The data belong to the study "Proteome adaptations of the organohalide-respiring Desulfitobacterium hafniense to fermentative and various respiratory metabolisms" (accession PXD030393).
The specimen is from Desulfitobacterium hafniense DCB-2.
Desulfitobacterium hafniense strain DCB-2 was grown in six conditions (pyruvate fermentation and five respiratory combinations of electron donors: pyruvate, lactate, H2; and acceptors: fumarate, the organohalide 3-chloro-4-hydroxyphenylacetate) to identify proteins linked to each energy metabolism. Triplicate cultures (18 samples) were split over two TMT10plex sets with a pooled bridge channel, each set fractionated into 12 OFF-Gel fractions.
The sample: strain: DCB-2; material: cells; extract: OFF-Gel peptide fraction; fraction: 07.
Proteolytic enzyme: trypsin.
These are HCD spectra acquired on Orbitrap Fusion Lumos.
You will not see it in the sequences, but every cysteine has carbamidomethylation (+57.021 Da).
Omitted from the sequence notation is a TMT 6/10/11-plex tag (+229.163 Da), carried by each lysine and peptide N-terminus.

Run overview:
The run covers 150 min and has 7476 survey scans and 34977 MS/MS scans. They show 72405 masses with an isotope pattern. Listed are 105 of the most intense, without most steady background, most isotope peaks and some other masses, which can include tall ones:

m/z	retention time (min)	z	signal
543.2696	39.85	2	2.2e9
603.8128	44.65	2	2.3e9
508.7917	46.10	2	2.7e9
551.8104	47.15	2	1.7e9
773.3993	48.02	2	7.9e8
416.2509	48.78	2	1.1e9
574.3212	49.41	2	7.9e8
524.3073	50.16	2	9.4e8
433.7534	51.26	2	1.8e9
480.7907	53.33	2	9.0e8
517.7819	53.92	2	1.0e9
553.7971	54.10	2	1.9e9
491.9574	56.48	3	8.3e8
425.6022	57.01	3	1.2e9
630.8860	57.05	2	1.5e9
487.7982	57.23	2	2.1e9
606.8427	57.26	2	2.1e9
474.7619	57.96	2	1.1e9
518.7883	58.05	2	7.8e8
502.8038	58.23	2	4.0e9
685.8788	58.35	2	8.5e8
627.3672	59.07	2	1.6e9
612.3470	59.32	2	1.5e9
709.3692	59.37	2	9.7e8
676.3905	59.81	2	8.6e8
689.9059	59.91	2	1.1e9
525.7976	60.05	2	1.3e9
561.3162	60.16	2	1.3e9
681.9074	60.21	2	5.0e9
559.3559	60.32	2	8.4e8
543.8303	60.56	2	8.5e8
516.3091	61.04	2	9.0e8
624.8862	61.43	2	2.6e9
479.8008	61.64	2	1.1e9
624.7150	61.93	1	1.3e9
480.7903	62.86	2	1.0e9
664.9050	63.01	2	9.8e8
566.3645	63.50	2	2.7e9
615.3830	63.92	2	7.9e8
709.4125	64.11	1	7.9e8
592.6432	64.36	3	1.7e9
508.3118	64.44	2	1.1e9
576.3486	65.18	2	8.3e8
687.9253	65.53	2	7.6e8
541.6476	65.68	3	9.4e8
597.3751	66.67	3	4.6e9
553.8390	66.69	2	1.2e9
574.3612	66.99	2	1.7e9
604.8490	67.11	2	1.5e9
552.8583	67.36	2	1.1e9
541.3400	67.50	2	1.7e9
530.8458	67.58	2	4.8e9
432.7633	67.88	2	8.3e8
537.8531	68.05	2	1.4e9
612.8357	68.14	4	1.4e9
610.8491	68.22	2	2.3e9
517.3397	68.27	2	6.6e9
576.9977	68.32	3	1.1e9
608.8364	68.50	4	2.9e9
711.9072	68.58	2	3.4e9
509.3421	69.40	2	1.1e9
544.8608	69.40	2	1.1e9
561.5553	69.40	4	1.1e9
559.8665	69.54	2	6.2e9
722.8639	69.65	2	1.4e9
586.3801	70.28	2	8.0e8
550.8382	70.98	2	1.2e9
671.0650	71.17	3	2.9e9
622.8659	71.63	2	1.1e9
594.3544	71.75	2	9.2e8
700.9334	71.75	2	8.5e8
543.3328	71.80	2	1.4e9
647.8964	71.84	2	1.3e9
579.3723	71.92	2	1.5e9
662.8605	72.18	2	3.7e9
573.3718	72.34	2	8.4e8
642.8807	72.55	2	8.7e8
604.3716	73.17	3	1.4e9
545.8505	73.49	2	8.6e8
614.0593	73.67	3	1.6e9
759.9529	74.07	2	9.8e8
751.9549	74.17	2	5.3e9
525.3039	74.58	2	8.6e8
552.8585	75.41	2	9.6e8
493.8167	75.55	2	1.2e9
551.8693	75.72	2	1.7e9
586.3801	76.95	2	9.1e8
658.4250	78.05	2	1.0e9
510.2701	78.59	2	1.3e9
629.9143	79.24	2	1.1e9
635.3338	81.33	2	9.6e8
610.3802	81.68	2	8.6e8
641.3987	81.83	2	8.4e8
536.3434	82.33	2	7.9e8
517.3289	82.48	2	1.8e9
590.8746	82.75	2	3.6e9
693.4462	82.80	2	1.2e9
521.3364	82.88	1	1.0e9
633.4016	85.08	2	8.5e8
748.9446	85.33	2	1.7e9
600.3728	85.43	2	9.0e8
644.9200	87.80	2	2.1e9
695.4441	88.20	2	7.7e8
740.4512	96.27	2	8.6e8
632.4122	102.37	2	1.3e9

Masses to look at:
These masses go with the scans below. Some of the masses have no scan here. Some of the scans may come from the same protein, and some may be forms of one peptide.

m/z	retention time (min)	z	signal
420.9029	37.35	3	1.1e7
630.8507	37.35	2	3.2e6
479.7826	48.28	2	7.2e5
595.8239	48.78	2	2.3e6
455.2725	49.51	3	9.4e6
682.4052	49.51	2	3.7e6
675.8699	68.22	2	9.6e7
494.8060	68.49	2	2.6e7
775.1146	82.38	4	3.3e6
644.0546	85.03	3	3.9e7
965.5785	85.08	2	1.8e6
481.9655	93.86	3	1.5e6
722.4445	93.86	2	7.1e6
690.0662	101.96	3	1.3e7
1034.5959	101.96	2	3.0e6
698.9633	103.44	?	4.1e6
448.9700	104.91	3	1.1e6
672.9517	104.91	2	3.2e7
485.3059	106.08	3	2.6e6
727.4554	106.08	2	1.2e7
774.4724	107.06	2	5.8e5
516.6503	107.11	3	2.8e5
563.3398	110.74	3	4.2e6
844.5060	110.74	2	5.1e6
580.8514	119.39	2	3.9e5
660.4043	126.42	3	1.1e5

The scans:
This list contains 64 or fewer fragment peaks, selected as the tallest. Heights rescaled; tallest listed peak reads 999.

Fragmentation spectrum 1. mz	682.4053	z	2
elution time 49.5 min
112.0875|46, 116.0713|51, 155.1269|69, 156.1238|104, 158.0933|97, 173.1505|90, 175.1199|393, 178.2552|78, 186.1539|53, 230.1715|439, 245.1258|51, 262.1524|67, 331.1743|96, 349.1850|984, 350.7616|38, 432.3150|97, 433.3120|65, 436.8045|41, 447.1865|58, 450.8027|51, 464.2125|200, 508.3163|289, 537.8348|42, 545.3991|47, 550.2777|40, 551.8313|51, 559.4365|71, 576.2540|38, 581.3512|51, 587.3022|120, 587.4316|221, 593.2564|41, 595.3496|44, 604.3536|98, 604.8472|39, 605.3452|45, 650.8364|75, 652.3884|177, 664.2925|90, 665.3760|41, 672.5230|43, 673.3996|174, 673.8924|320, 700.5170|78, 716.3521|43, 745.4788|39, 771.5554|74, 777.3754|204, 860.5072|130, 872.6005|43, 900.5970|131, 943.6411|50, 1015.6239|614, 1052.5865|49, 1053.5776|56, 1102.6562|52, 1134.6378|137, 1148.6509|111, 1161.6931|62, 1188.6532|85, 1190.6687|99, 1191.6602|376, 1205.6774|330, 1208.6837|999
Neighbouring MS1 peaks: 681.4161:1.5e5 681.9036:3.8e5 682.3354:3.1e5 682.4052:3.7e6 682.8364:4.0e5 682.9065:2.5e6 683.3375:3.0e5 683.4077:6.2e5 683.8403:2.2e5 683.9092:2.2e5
Possible identities:
- KLAEDSSR [99%]
Ions assigned:
349.1850  y3
1015.6239  b5
230.1715  whole tag
175.1199  y1
673.8924  parent-NH3 2+
508.3163  b5 2+
587.4316  b1
777.3754  y7
464.2125  y4
673.3996  parent-H2O 2+
900.5970  b4
158.0933  y1-NH3
331.1743  y3-H2O
664.2925  y6
700.5170  b2
771.5554  b3
559.4365  a1
262.1524  y2
447.1865  y4-NH3
1102.6562  b6
551.8313  b6 2+
450.8027  b4 2+
245.1258  y2-NH3
112.0875  immonium R-NH3
595.3496  b7 2+
872.6005  a4
672.5230  a2
593.2564  y5

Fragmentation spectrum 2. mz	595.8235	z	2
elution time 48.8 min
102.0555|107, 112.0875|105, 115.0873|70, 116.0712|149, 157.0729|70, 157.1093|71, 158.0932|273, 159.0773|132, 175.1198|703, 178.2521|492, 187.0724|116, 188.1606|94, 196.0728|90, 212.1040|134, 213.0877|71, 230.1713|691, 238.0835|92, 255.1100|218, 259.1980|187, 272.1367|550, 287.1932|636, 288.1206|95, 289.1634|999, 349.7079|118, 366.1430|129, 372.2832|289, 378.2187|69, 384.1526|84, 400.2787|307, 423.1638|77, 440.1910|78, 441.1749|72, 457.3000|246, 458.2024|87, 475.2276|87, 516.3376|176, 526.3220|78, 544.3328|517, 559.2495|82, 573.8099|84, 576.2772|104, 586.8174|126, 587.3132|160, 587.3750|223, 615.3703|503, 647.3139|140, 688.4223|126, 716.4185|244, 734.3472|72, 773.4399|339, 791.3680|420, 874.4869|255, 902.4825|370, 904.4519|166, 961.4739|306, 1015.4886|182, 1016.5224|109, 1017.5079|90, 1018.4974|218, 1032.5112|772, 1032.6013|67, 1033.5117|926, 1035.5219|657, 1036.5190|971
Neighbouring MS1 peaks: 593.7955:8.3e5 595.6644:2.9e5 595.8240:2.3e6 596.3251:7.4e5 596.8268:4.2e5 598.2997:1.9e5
Possible identities:
- GIGSATGENR [99%]
Ions assigned:
289.1634  y2
175.1198  y1
230.1713  whole tag
287.1932  b1
272.1367  y2-NH3
544.3328  b4
615.3703  b5
791.3680  y8
902.4825  b8
773.4399  b7
400.2787  b2
372.2832  a2
158.0932  y1-NH3
874.4869  a8
457.3000  b3
716.4185  b6
587.3750  a5
259.1980  a1
516.3376  a4
904.4519  y9
587.3132  parent-NH3 2+
647.3139  y6
159.0773  internal SA
586.8174  parent-H2O 2+
688.4223  a6
187.0724  internal GE
1016.5224  b9
102.0555  immonium E
112.0875  immonium R-NH3
576.2772  y5
288.1206  internal TGE
475.2276  y4
458.2024  y4-NH3
559.2495  y5-NH3
526.3220  b4-H2O
734.3472  y7
157.1093  y1-H2O

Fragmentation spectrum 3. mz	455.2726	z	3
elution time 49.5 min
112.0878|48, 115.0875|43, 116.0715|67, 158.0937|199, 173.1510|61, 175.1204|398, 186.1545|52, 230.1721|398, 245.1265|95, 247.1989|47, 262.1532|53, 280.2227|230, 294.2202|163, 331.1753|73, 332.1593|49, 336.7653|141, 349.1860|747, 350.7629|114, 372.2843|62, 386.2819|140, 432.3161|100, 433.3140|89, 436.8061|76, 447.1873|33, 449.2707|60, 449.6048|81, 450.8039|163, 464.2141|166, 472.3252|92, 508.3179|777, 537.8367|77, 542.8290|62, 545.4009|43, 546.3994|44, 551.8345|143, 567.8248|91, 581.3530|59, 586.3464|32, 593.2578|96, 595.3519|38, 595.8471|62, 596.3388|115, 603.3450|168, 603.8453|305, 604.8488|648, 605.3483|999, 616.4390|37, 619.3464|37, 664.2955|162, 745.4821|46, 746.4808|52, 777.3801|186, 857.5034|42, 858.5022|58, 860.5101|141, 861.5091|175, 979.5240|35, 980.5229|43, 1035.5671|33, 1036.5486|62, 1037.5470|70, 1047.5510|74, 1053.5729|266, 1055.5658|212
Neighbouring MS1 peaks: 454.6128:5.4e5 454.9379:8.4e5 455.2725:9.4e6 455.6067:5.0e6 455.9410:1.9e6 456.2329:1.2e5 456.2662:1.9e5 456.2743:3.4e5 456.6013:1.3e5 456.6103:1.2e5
Same neutral mass as scan 1, in a different charge state and at about the same time. Shared peaks include scan 1's b7 2+, y1, y2, y3, y4, y5, y6 and y7.
Possible identities:
- KLAEDSSR [99%]
Ions assigned:
508.3179  b5 2+
349.1860  y3
230.1721  whole tag
175.1204  y1
158.0937  y1-NH3
777.3801  y7
464.2141  y4
294.2202  b1 2+
450.8039  b4 2+
664.2955  y6
551.8345  b6 2+
386.2819  b3 2+
350.7629  b2 2+
593.2578  y5
245.1265  y2-NH3
449.6048  parent-H2O 3+ iso1
331.1753  y3-H2O
542.8290  b6-H2O 2+
449.2707  parent-H2O 3+
262.1532  y2
332.1593  y3-NH3
112.0878  immonium R-NH3
595.3519  b7 2+
447.1873  y4-NH3
586.3464  b7-H2O 2+

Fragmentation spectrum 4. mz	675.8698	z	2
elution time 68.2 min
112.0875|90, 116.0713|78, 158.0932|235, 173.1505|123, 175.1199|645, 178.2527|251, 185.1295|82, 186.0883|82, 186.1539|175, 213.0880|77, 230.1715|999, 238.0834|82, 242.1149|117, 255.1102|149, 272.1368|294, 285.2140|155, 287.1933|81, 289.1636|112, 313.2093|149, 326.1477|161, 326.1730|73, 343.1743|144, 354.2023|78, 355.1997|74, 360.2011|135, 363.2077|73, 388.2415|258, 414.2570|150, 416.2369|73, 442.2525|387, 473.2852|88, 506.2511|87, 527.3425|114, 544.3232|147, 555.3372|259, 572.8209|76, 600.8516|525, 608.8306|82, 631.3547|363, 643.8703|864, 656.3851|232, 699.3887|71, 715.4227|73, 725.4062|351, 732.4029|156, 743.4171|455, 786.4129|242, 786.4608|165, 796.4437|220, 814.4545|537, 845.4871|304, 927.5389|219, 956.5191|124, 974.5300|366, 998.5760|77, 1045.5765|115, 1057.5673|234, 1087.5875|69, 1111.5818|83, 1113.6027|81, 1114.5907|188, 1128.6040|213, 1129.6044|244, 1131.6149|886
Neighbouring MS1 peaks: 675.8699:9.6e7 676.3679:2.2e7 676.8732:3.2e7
Possible identities:
- M[Oxidation]ELTSAIANR [99%]
Ions assigned:
230.1715  whole tag
643.8703  parent-CH4SO 2+
175.1199  y1
814.4545  b6-CH4SO
743.4171  b5-CH4SO
442.2525  b2-CH4SO
974.5300  y9
631.3547  y6
845.4871  y8
272.1368  y2-NH3
555.3372  b3-CH4SO
158.0932  y1-NH3
656.3851  b4-CH4SO
927.5389  b7-CH4SO
732.4029  y7
544.3232  y5
343.1743  y3-NH3
360.2011  y3
956.5191  y9-H2O
289.1636  y2
112.0875  immonium R-NH3
473.2852  y4
506.2511  b2
998.5760  b8-CH4SO

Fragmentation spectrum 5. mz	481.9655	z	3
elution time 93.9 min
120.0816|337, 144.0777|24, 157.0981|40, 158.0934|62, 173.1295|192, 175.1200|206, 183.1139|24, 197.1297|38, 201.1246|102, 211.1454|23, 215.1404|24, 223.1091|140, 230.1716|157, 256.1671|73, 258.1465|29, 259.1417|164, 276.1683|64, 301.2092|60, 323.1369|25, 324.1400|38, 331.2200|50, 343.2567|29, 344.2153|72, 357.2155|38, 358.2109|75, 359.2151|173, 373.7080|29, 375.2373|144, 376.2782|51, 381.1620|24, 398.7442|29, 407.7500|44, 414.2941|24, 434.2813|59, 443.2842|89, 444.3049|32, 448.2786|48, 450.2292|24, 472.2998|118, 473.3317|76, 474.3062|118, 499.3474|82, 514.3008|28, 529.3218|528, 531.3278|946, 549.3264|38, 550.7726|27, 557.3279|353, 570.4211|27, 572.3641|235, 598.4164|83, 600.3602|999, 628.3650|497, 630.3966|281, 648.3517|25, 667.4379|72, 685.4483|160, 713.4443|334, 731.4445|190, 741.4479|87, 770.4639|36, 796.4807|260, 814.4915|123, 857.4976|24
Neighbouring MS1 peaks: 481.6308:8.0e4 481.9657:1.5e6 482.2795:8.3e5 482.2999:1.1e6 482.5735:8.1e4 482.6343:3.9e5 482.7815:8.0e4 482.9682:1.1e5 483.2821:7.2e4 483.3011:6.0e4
Possible identities:
- ELGALTVGVVTR [99%]
Ions assigned:
600.3602  b4
531.3278  y5
529.3218  b3
713.4443  b5
630.3966  y6
796.4807  b6-H2O
572.3641  a4
175.1200  y1
173.1295  internal TV-CO
731.4445  y7
359.2151  b1
259.1417  y2-NH3
685.4483  a5
230.1716  whole tag
375.2373  y3
814.4915  b6
472.2998  b2
474.3062  y4
201.1246  internal TV
358.2109  y3-NH3
256.1671  internal VGV
276.1683  y2
158.0934  y1-NH3
331.2200  a1
157.0981  internal VG
197.1297  internal LT-H2O
357.2155  internal TVGV
444.3049  a2
258.1465  internal TVG
514.3008  y5-NH3
215.1404  internal LT
183.1139  internal TV-H2O

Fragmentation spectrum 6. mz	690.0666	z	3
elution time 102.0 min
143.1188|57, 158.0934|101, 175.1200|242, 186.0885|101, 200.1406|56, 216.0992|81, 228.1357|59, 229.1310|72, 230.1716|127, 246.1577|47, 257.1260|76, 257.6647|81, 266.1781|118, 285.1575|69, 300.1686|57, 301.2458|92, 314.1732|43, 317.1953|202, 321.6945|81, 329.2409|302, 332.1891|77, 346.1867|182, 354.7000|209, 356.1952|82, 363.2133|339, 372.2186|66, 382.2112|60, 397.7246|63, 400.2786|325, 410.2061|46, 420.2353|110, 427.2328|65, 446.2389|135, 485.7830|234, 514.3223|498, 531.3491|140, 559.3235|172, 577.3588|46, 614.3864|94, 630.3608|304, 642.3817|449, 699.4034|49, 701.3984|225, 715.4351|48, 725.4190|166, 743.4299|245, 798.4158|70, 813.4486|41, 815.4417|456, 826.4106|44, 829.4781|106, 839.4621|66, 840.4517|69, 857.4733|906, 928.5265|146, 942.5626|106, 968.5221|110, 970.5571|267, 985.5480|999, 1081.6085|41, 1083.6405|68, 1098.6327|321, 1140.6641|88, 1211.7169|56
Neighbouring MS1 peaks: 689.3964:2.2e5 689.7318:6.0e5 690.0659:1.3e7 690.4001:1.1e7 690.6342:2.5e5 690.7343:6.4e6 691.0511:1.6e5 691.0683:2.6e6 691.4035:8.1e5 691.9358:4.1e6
Possible identities:
- VANQTNLLGLNAAIEAAR [99%]
Ions assigned:
985.5480  y10
857.4733  b6
514.3223  b3
815.4417  y8
642.3817  b4
400.2786  b2
1098.6327  y11
630.3608  y6
329.2409  b1
970.5571  b7
743.4299  b5
175.1200  y1
701.3984  y7
317.1953  y3
559.3235  y5
725.4190  b5-H2O
928.5265  y9
446.2389  y4
230.1716  whole tag
968.5221  y10-NH3
829.4781  a6
942.5626  a7
158.0934  y1-NH3
186.0885  internal AN
614.3864  a4
301.2458  a1
1140.6641  b9
356.1952  internal GLNA
216.0992  internal TN
257.1260  internal NAA
229.1310  y2-NH3
798.4158  y8-NH3
840.4517  b6-NH3
285.1575  internal GLN
1083.6405  b8
839.4621  b6-H2O
228.1357  internal NL
300.1686  y3-NH3
1211.7169  y12
200.1406  internal NL-CO
715.4351  a5
246.1577  y2
314.1732  internal AIE
1081.6085  y11-NH3

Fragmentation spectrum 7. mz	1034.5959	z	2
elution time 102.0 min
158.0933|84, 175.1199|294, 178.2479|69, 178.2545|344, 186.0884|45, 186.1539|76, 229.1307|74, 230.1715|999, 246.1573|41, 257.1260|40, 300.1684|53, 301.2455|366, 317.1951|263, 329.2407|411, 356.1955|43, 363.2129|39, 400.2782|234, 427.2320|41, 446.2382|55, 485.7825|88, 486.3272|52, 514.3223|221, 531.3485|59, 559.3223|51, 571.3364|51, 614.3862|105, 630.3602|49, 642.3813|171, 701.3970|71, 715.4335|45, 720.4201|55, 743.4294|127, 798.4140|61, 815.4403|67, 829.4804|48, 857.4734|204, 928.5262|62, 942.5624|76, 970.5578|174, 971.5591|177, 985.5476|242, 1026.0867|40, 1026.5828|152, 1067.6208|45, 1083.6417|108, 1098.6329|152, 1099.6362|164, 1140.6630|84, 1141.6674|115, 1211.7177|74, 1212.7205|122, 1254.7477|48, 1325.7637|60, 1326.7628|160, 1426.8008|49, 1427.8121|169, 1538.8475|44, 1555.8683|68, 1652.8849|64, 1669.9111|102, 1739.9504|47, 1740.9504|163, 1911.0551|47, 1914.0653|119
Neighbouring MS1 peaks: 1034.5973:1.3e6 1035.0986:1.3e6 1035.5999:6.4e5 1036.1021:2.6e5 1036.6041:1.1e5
Same neutral mass as scan 6, at another charge and at about the same time. Recurring here: scan 6's y5, y6, y7, y8, y9, y10, y11 and y12.
Possible identities:
- VANQTNLLGLNAAIEAAR [99%]
Ions assigned:
230.1715  whole tag
329.2407  b1
301.2455  a1
175.1199  y1
317.1951  y3
985.5476  y10
400.2782  b2
514.3223  b3
857.4734  b6
971.5591  b7 iso1
970.5578  b7
642.3813  b4
1099.6362  y11 iso1
1098.6329  y11
743.4294  b5
1141.6674  b9 iso1
1083.6417  b8
614.3862  a4
1140.6630  b9
158.0933  y1-NH3
942.5624  a7
229.1307  y2-NH3
1211.7177  y12
701.3970  y7
815.4403  y8
928.5262  y9
798.4140  y8-NH3
1325.7637  y13
446.2382  y4
300.1684  y3-NH3
486.3272  a3
559.3223  y5
1426.8008  y14
630.3602  y6
829.4804  a6
1739.9504  y17
715.4335  a5
186.0884  internal AN
356.1955  internal GLNA
246.1573  y2
257.1260  internal NAA
1026.0867  parent-NH3 2+

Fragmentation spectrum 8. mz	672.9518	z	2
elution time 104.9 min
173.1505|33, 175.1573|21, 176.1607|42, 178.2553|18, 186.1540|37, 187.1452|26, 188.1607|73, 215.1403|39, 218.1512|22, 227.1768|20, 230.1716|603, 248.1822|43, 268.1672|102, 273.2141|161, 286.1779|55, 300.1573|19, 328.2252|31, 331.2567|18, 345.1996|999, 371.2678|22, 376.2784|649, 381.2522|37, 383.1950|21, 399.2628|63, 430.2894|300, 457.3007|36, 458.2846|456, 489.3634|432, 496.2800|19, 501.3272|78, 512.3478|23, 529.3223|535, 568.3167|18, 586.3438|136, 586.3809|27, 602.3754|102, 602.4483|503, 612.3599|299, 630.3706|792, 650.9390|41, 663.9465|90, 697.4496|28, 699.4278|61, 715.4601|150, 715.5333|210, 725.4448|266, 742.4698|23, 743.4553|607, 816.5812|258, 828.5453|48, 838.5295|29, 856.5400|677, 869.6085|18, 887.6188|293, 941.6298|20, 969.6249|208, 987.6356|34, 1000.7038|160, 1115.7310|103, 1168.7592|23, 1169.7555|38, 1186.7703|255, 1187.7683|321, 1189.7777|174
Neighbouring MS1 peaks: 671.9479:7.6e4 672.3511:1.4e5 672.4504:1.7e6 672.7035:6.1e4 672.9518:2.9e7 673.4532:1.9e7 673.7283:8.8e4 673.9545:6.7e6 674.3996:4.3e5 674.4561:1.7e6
Possible identities:
- DIATILIK [99%]
Ions assigned:
345.1996  b1
630.3706  b4
856.5400  b6
376.2784  y1
743.4553  b5
230.1716  whole tag
529.3223  b3
602.4483  y3
458.2846  b2
489.3634  y2
430.2894  a2
612.3599  b4-H2O
887.6188  y6
725.4448  b5-H2O
816.5812  y5
715.5333  y4
969.6249  b7
1000.7038  y7
715.4601  a5
268.1672  internal IAT-H2O
602.3754  a4
663.9465  parent-H2O 2+
501.3272  a3
399.2628  internal IATI
286.1779  internal IAT
828.5453  a6
215.1403  internal TI
328.2252  internal TIL
838.5295  b6-H2O
187.1452  internal TI-CO
941.6298  a7
227.1768  internal IL
869.6085  y6-H2O

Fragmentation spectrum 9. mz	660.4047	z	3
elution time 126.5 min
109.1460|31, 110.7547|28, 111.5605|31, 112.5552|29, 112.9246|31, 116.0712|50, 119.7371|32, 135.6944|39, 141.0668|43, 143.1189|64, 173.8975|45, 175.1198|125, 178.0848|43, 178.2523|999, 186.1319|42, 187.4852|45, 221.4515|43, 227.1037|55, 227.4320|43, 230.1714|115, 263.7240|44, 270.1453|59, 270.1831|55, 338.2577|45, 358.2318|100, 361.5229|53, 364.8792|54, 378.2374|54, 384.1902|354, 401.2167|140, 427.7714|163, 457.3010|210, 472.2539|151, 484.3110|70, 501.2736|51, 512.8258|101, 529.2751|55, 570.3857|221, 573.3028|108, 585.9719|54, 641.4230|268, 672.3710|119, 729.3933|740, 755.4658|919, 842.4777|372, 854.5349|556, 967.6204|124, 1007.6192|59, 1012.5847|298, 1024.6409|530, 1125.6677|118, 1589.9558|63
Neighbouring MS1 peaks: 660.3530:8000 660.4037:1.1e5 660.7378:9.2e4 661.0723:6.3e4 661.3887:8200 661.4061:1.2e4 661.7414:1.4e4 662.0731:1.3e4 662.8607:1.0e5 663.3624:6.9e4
Possible identities:
- QVLANVLGILGVTAPER [99%]
Ions assigned:
755.4658  b5
729.3933  y7
854.5349  b6
1024.6409  b8
842.4777  y8
384.1902  y3-NH3
1012.5847  y10
641.4230  b4
570.3857  b3
457.3010  b2
472.2539  y4
401.2167  y3
175.1198  y1
967.6204  b7
672.3710  y6
1125.6677  y11
230.1714  whole tag
573.3028  y5
358.2318  b1
1007.6192  b8-NH3
270.1453  internal TAP
227.1037  internal PE
270.1831  internal VLG

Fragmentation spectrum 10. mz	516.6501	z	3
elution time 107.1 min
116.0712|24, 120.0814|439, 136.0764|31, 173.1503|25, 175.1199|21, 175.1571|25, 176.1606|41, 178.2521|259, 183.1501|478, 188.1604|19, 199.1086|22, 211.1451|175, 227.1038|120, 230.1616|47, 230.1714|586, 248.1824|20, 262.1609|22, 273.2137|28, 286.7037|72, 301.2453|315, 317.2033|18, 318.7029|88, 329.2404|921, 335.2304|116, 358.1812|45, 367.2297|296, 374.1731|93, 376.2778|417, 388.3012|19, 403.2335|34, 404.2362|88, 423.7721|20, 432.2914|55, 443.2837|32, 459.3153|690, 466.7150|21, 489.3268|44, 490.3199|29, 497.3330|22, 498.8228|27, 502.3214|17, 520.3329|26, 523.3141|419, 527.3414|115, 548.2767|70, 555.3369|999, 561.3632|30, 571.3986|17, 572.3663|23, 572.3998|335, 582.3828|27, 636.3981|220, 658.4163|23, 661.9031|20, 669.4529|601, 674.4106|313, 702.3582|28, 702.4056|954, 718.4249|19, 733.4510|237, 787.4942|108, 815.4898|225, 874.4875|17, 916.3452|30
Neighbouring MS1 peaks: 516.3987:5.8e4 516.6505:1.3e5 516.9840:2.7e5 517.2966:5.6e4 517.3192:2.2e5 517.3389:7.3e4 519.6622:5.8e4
Possible identities:
- VPEFLPLM[Oxidation]K [99%]
Ions assigned:
555.3369  b3
702.4056  b4
329.2404  b1
459.3153  y2-CH4SO
669.4529  y4-CH4SO
230.1714  whole tag
183.1501  internal LP-CO
120.0814  immonium F
523.3141  y2
376.2778  y1
572.3998  y3-CH4SO
301.2453  a1
674.4106  a4
367.2297  y4 2+
733.4510  y4
815.4898  b5
636.3981  y3
211.1451  internal LP
227.1038  internal PE
335.2304  y4-CH4SO 2+
527.3414  a3
787.4942  a5
374.1731  internal PEF
318.7029  y3 2+
286.7037  y3-CH4SO 2+
230.1616  y2-CH4SO 2+
358.1812  internal PLM[Oxidation]
199.1086  internal PE-CO
262.1609  y2 2+
423.7721  y5 2+

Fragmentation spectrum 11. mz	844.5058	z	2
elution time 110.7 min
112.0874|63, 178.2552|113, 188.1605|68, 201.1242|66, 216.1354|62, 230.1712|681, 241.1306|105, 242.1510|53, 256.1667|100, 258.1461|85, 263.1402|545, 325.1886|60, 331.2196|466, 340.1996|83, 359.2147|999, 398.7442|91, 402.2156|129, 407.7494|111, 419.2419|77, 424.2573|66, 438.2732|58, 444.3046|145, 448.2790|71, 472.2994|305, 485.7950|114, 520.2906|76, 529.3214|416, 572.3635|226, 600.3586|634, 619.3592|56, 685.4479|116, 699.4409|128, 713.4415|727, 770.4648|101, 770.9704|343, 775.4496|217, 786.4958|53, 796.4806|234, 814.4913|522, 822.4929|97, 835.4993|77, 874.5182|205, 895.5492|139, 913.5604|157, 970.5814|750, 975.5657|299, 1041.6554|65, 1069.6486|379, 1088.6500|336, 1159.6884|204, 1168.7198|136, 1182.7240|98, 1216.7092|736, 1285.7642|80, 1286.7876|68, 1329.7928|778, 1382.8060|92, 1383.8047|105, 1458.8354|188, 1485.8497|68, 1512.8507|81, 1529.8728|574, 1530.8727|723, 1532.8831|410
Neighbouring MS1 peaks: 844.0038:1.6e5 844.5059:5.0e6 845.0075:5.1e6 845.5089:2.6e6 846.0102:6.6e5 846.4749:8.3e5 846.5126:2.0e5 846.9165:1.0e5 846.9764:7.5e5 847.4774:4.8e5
Compared with scan 5, the neutral mass is about 244.12 Da heavier. Shared peaks include that scan's b1, b2, b3, b4, b5 and b6. Shifted by that mass: that scan's y1 to 419.2419 (y3 here), y2 to 520.2906 (y4 here), y3 to 619.3592 (y5 here), y5 to 775.4496 (y7 here), y6 to 874.5182 (y8 here).
Possible identities:
- ELGALTVGVVTRPF [99%]
Ions assigned:
359.2147  b1
1329.7928  y13
970.5814  b8
1216.7092  y12
713.4415  b5
230.1712  whole tag
600.3586  b4
263.1402  y2
814.4913  b6
331.2196  a1
529.3214  b3
1069.6486  b9
1088.6500  y10
472.2994  b2
975.5657  y9
796.4806  b6-H2O
572.3635  a4
775.4496  y7
874.5182  y8
1159.6884  y11
913.5604  b7
444.3046  a2
895.5492  b7-H2O
1168.7198  b10
402.2156  y3-NH3
685.4479  a5
256.1667  internal VGV
258.1461  internal TVG
835.4993  parent-H2O 2+
419.2419  y3
520.2906  y4
201.1242  internal TV
1041.6554  a9
112.0874  immonium R-NH3
619.3592  y5
242.1510  internal LGA
786.4958  a6

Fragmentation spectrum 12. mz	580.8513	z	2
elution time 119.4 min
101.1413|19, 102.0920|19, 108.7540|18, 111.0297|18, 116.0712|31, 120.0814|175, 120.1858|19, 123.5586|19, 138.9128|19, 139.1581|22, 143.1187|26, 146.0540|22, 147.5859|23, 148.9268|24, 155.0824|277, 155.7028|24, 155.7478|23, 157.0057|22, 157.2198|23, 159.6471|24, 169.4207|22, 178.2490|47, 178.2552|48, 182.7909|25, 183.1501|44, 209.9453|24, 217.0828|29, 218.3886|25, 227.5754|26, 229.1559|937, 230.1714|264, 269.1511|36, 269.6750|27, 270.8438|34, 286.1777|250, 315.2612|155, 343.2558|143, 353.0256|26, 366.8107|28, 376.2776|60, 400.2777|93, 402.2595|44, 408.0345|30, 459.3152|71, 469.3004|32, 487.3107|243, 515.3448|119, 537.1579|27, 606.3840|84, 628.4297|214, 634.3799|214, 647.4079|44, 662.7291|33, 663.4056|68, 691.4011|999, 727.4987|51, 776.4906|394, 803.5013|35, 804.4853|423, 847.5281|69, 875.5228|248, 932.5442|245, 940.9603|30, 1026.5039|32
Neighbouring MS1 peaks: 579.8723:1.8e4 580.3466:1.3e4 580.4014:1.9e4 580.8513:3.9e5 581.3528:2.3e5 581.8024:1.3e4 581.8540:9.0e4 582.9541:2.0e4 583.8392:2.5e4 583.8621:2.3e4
Possible identities:
- IGSFGIAGPL [99%]
Ions assigned:
691.4011  b5
229.1559  y2
804.4853  b6
776.4906  a6
155.0824  internal GP
230.1714  whole tag
286.1777  y3
875.5228  b7
932.5442  b8
487.3107  b3
634.3799  b4
120.0814  immonium F
315.2612  a1
343.2558  b1
400.2777  b2
606.3840  a4
459.3152  a3
847.5281  a7
663.4056  a5
469.3004  b3-H2O

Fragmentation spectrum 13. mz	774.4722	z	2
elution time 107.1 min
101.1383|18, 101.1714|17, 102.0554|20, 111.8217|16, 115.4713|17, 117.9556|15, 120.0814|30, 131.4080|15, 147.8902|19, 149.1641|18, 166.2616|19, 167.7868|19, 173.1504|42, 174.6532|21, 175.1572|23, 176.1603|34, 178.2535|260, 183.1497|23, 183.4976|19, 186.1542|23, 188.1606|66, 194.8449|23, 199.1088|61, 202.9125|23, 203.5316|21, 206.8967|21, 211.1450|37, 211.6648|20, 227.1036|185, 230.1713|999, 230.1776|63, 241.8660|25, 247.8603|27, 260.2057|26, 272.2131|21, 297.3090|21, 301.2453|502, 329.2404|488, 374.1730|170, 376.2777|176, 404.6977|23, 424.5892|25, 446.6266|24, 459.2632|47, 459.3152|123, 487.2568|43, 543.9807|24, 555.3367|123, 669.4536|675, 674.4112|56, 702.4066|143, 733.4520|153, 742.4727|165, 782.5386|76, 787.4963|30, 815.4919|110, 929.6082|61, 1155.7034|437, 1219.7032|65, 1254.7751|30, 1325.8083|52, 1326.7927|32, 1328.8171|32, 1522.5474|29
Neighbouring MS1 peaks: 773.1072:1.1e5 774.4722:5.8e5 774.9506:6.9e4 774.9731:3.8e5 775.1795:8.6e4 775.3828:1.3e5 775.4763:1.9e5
Same neutral mass as scan 10, at another charge and at about the same time. Shared peaks include scan 10's b1, b3, b4, b5, y1 and y4.
Possible identities:
- VPEFLPLM[Oxidation]K [95%]
Ions assigned:
230.1713  whole tag
669.4536  y4-CH4SO
301.2453  a1
329.2404  b1
1155.7034  y8-CH4SO
376.2777  y1
374.1730  internal PEF
742.4727  parent-CH4SO 2+
733.4520  y4
702.4066  b4
555.3367  b3
459.3152  y2-CH4SO
815.4919  b5
782.5386  y5-CH4SO
1219.7032  y8
929.6082  y6-CH4SO
674.4112  a4
487.2568  internal PEFL
120.0814  immonium F
787.4963  a5
102.0554  immonium E

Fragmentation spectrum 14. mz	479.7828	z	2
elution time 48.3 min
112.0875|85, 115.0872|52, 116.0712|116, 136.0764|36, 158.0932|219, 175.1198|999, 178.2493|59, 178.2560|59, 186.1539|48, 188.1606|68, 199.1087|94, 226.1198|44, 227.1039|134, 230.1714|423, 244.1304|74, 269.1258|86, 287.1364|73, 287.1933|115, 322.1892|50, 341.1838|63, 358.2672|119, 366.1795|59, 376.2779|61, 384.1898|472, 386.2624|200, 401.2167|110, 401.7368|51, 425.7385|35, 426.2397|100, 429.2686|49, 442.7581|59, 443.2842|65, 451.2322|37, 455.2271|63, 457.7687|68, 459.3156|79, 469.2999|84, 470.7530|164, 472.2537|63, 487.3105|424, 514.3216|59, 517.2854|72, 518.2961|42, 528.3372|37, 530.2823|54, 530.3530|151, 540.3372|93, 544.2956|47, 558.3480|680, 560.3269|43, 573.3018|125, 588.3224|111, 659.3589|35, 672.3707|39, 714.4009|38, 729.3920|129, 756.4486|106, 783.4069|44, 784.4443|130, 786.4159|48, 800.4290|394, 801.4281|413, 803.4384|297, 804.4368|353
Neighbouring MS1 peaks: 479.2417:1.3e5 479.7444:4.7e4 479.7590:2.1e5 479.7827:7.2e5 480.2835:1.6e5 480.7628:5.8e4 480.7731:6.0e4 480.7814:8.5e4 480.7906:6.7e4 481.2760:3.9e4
Compared with scan 9, the neutral mass is about 1020.64 Da lighter. Shared peaks include that scan's y1, y3, y4, y5 and y6.
Possible identities:
- GVTAPER [95%]
Ions assigned:
175.1198  y1
558.3480  b4
384.1898  y3-NH3
487.3105  b3
230.1714  whole tag
158.0932  y1-NH3
386.2624  b2
530.3530  a4
227.1039  internal PE
784.4443  b6
573.3018  y5
358.2672  a2
287.1933  b1
401.2167  y3
756.4486  a6
199.1087  internal PE-CO
540.3372  b4-H2O
112.0875  immonium R-NH3
469.2999  b3-H2O
459.3156  a3
287.1364  y2-NH3
472.2537  y4
455.2271  y4-NH3
672.3707  y6

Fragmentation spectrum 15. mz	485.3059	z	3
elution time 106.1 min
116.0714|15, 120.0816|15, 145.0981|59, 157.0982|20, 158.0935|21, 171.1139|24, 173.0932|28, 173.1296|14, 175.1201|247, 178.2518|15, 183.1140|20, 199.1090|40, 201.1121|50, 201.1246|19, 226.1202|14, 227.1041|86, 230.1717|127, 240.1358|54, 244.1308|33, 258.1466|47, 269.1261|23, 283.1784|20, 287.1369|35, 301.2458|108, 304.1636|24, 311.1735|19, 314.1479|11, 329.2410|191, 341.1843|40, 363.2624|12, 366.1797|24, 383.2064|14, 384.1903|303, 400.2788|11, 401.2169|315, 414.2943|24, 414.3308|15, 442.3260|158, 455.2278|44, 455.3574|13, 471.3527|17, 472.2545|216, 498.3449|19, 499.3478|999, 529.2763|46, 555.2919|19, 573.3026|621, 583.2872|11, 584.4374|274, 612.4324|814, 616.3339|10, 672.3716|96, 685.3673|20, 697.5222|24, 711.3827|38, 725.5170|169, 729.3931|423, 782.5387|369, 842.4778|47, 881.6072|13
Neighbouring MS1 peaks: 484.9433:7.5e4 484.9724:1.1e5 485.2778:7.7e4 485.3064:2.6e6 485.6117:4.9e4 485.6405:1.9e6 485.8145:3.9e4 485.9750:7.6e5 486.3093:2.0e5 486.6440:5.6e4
Against scan 14, the neutral mass is about 495.34 Da heavier. The peaks in common include scan 14's y1, y3, y4, y5 and y6. Shifted by that mass: scan 14's b1 to 782.5387 (b6 here), b2 to 881.6072 (b7 here).
Possible identities:
- VLGILGVTAPER [99%]
Ions assigned:
499.3478  b3
612.4324  b4
573.3026  y5
729.3931  y7
782.5387  b6
401.2169  y3
384.1903  y3-NH3
584.4374  a4
175.1201  y1
472.2545  y4
329.2410  b1
725.5170  b5
442.3260  b2
230.1717  whole tag
301.2458  a1
672.3716  y6
227.1041  internal PE
145.0981  internal TA-CO
240.1358  internal GVT-H2O
201.1121  y3 2+
842.4778  y8
258.1466  internal GVT
455.2278  y4-NH3
199.1090  internal PE-CO
711.3827  y7-H2O
287.1369  y2-NH3
173.0932  internal TA
171.1139  internal LG
697.5222  a5
304.1636  y2
158.0935  y1-NH3
183.1140  internal VT-H2O
157.0982  internal GV
201.1246  internal VT
555.2919  y5-H2O
471.3527  a3
414.3308  a2
173.1296  internal VT-CO
383.2064  y3-H2O
881.6072  b7

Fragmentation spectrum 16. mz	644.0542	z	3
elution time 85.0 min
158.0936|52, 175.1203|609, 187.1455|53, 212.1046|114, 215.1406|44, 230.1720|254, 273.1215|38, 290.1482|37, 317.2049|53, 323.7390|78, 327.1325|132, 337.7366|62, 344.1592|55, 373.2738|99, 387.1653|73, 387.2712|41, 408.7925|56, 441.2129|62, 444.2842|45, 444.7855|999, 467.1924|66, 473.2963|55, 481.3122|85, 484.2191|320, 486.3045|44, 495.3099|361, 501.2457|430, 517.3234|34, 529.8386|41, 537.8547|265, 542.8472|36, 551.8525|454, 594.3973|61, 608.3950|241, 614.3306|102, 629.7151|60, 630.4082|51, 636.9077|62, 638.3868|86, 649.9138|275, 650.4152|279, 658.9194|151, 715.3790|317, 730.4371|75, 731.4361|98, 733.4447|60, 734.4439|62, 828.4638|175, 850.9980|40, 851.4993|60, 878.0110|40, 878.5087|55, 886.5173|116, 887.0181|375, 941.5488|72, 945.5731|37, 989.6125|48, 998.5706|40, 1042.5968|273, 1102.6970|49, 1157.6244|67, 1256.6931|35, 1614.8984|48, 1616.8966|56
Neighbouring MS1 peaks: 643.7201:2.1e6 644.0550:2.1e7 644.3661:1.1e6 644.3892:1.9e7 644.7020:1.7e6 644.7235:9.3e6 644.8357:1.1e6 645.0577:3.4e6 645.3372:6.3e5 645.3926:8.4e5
Possible identities:
- SKVDTLITIPNDR [99%]
Ions assigned:
444.7855  b4 2+
175.1203  y1
551.8525  b6 2+
501.2457  y4
495.3099  b5 2+
484.2191  y4-NH3
715.3790  y6
650.4152  b8-H2O 2+ iso1
649.9138  b8-H2O 2+
1042.5968  y9
230.1720  whole tag
608.3950  b7 2+
828.4638  y7
658.9194  b8 2+
327.1325  internal PND
212.1046  internal PN
614.3306  y5
638.3868  parent-NH3 3+
387.1653  y3-NH3
941.5488  y8
1157.6244  y10
337.7366  b2 2+
187.1455  internal TL-CO
317.2049  b1
158.0936  y1-NH3
1102.6970  b6
989.6125  b5
215.1406  internal TL
486.3045  b5-H2O 2+
387.2712  b3 2+
273.1215  y2-NH3
290.1482  y2
542.8472  b6-H2O 2+
1256.6931  y11

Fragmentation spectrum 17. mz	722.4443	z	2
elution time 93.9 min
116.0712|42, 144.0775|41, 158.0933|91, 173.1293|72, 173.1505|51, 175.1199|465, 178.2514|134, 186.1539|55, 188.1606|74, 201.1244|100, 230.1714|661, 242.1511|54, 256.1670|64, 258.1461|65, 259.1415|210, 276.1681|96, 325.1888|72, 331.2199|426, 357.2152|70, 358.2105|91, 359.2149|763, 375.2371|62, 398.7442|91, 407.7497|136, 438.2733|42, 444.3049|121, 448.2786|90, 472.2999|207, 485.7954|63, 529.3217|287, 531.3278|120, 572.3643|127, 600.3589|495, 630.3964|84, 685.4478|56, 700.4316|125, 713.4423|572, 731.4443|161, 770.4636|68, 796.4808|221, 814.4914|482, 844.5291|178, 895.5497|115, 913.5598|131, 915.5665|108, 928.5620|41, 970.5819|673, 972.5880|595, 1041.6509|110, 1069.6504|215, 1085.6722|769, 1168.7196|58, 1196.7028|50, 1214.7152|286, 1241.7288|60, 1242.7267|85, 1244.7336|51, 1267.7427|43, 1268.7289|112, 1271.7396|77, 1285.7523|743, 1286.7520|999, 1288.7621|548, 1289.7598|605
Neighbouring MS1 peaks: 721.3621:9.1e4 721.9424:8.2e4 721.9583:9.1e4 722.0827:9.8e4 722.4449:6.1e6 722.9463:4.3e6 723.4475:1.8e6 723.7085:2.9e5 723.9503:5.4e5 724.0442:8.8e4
Same neutral mass as scan 5, at another charge and at about the same time. The peaks in common include that scan's b5, b6, y1, y2, y3, y5, y6 and y7.
Possible identities:
- ELGALTVGVVTR [99%]
Ions assigned:
1085.6722  y11
359.2149  b1
970.5819  b8
230.1714  whole tag
972.5880  y10
713.4423  b5
600.3589  b4
814.4914  b6
175.1199  y1
331.2199  a1
529.3217  b3
796.4808  b6-H2O
1069.6504  b9
259.1415  y2-NH3
472.2999  b2
844.5291  y8
731.4443  y7
913.5598  b7
572.3643  a4
444.3049  a2
531.3278  y5
895.5497  b7-H2O
1041.6509  a9
915.5665  y9
201.1244  internal TV
276.1681  y2
158.0933  y1-NH3
358.2105  y3-NH3
630.3964  y6
173.1293  internal TV-CO
357.2152  internal TVGV
258.1461  internal TVG
256.1670  internal VGV
375.2371  y3
1168.7196  b10
685.4478  a5
242.1511  internal LGA

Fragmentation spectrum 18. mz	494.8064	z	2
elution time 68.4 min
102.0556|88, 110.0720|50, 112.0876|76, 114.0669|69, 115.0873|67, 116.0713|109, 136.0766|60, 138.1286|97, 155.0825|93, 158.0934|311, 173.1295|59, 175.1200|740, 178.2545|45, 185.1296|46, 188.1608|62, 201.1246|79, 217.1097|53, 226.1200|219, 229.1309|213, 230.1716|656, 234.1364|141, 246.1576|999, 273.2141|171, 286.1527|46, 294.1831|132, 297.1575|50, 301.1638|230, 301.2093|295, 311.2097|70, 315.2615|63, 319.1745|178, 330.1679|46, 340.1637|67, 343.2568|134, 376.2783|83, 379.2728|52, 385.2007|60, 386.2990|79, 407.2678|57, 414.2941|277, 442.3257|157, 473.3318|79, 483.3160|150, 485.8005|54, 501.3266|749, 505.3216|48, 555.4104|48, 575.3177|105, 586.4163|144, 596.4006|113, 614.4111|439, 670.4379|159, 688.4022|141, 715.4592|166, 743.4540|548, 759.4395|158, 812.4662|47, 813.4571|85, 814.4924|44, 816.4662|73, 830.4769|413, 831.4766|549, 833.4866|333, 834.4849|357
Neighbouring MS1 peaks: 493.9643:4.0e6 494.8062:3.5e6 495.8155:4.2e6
Possible identities:
- ALSLEAR [98%]
Ions assigned:
246.1576  y2
501.3266  b3
175.1200  y1
230.1716  whole tag
743.4540  b5
614.4111  b4
158.0934  y1-NH3
301.2093  b1
414.2941  b2
229.1309  y2-NH3
273.2141  a1
715.4592  a5
483.3160  b3-H2O
586.4163  a4
688.4022  y6
596.4006  b4-H2O
575.3177  y5
102.0556  immonium E
473.3318  a3
386.2990  a2
201.1246  internal LS
112.0876  immonium R-NH3
173.1295  internal LS-CO
485.8005  parent-H2O 2+
330.1679  internal SLE
814.4924  b6

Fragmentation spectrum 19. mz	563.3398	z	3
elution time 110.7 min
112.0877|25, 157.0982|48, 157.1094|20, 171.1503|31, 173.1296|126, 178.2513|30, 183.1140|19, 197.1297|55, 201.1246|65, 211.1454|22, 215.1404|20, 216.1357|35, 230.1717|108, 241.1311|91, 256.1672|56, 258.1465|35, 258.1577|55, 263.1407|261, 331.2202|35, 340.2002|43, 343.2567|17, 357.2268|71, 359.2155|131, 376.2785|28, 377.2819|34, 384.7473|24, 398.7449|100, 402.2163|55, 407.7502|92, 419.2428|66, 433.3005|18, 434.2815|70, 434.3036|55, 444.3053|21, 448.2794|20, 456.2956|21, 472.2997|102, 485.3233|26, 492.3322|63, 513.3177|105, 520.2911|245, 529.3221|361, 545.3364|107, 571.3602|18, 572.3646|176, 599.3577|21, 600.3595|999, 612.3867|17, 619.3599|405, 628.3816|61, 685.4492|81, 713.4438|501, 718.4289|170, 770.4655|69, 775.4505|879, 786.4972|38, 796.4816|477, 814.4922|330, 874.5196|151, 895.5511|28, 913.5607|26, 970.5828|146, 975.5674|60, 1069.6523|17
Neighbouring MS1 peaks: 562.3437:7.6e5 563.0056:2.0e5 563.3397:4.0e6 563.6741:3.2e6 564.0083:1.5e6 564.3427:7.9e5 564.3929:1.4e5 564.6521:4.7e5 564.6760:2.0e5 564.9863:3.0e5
Same neutral mass as scan 11, in a different charge state and at about the same time. Recurring here: that scan's b9, y2, y3, y4, y5, y7, y8 and y9.
Possible identities:
- ELGALTVGVVTRPF [99%]
Ions assigned:
600.3595  b4
775.4505  y7
713.4438  b5
796.4816  b6-H2O
619.3599  y5
529.3221  b3
814.4922  b6
263.1407  y2
520.2911  y4
572.3646  a4
718.4289  y6
874.5196  y8
970.5828  b8
359.2155  b1
173.1296  internal TV-CO
230.1717  whole tag
472.2997  b2
685.4492  a5
357.2268  internal VTR
419.2428  y3
201.1246  internal TV
975.5674  y9
256.1672  internal VGV
402.2163  y3-NH3
258.1577  internal TR
197.1297  internal LT-H2O
157.0982  internal VG
786.4972  a6
331.2202  a1
258.1465  internal TVG
895.5511  b7-H2O
913.5607  b7
112.0877  immonium R-NH3
444.3053  a2
456.2956  internal VVTR
215.1404  internal LT
183.1140  internal TV-H2O
1069.6523  b9

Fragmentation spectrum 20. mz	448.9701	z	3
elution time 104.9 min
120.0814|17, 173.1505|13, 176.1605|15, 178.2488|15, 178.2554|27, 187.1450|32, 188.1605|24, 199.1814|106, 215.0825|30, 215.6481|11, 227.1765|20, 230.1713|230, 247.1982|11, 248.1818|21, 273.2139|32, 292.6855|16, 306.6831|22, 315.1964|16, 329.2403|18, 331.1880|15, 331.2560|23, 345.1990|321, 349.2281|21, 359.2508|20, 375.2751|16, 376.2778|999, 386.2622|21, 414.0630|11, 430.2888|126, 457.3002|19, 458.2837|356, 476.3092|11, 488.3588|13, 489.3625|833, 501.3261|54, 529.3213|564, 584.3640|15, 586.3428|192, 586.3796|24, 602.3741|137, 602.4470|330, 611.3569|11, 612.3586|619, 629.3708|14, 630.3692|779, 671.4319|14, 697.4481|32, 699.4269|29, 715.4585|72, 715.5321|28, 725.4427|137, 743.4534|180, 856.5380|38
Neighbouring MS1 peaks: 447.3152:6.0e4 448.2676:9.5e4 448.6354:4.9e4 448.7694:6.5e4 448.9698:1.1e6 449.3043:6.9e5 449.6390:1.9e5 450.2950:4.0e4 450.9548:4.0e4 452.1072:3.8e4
Same neutral mass as scan 8, at another charge and at about the same time. Recurring here: that scan's b3, b4, b5, b6, y1, y2, y3 and y4.
Possible identities:
- DIATILIK [99%]
Ions assigned:
376.2778  y1
489.3625  y2
630.3692  b4
612.3586  b4-H2O
529.3213  b3
458.2837  b2
602.4470  y3
345.1990  b1
230.1713  whole tag
743.4534  b5
602.3741  a4
725.4427  b5-H2O
430.2888  a2
199.1814  internal IL-CO
715.4585  a5
501.3261  a3
856.5380  b6
715.5321  y4
359.2508  y1-NH3
227.1765  internal IL

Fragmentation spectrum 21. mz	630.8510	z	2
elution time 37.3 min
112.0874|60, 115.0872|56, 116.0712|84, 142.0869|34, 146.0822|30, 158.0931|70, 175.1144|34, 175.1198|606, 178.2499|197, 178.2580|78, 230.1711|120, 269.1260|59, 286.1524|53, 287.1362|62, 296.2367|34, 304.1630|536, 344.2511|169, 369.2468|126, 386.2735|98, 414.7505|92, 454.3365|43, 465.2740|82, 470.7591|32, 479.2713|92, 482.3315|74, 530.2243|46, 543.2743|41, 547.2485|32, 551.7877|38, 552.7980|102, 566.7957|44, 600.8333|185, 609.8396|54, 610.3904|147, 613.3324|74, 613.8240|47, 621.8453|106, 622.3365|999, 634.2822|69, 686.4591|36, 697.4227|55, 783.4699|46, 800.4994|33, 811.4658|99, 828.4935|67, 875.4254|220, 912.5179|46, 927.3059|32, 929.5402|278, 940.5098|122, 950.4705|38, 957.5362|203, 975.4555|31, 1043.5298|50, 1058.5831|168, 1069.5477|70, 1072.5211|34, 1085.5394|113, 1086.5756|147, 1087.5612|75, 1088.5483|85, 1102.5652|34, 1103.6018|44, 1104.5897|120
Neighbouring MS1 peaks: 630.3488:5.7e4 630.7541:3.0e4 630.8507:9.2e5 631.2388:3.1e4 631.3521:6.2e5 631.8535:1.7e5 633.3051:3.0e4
Possible identities:
- RLQSNEER [99%]
Ions assigned:
622.3365  parent-NH3 2+
175.1198  y1
304.1630  y2
929.5402  a6
875.4254  y7
957.5362  b6
1058.5831  a7
1086.5756  b7
610.3904  b3-NH3
940.5098  b6-NH3
230.1711  whole tag
621.8453  parent-H2O 2+
811.4658  b5-NH3
386.2735  b1
479.2713  b6 2+
414.7505  b5 2+
482.3315  b2-NH3
1069.5477  b7-NH3
158.0931  y1-NH3
634.2822  y5
828.4935  b5
287.1362  y2-NH3
112.0874  immonium R-NH3
697.4227  b4-NH3
286.1524  y2-H2O
530.2243  y4-NH3
800.4994  a5
547.2485  y4
470.7591  b6-NH3 2+

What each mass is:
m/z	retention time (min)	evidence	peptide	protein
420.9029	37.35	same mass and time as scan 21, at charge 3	RLQSNEER	argS
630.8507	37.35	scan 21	RLQSNEER	argS
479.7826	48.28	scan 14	GVTAPER	argS
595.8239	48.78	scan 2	GIGSATGENR	ftsZ
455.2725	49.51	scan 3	KLAEDSSR	Methyl-accepting chemotaxis sensory transducer (B8FWL9)
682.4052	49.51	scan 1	KLAEDSSR	Methyl-accepting chemotaxis sensory transducer (B8FWL9)
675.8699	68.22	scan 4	M[Oxidation]ELTSAIANR	Methyl-accepting chemotaxis sensory transducer (B8FWL9)
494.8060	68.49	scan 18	ALSLEAR	argS
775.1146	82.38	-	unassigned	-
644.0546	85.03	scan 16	SKVDTLITIPNDR	ftsZ
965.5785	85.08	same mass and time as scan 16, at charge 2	SKVDTLITIPNDR	ftsZ
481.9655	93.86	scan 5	ELGALTVGVVTR	ftsZ
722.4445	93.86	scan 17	ELGALTVGVVTR	ftsZ
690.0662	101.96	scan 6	VANQTNLLGLNAAIEAAR	Methyl-accepting chemotaxis sensory transducer (B8FWL9)
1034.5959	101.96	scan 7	VANQTNLLGLNAAIEAAR	Methyl-accepting chemotaxis sensory transducer (B8FWL9)
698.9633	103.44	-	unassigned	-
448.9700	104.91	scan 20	DIATILIK	argS
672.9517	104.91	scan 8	DIATILIK	argS
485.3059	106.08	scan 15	VLGILGVTAPER	argS
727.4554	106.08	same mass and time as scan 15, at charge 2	VLGILGVTAPER	argS
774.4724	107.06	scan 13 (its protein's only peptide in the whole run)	VPEFLPLM[Oxidation]K	Uroporphyrinogen decarboxylase (URO-D) domain-containing protein (B8FQI1) (rests on one peptide)
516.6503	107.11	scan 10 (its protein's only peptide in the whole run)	VPEFLPLM[Oxidation]K	Uroporphyrinogen decarboxylase (URO-D) domain-containing protein (B8FQI1) (rests on one peptide)
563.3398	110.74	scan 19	ELGALTVGVVTRPF	ftsZ
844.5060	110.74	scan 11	ELGALTVGVVTRPF	ftsZ
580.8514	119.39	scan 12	IGSFGIAGPL	Methyl-accepting chemotaxis sensory transducer (B8FWL9)
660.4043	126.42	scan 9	QVLANVLGILGVTAPER	argS

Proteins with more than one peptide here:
- Scans 1, 3, 4, 6, 7 and 12: 4 peptides of Methyl-accepting chemotaxis sensory transducer (Dhaf_4516, B8FWL9). These scans cover residues 1-10, 88-97, 183-200 and 217-224 of its 285 residues.
- Scans 2, 5, 11, 16, 17 and 19: 4 peptides of Cell division protein FtsZ (ftsZ, B8FT51). These scans cover residues 123-136, 156-168 and 227-236 of its 353 residues.
- Scans 8, 9, 14, 15, 18, 20 and 21: 6 peptides of Arginine--tRNA ligase (argS, B8FZ89). These scans cover residues 67-74, 183-189, 472-479 and 544-560 of its 561 residues.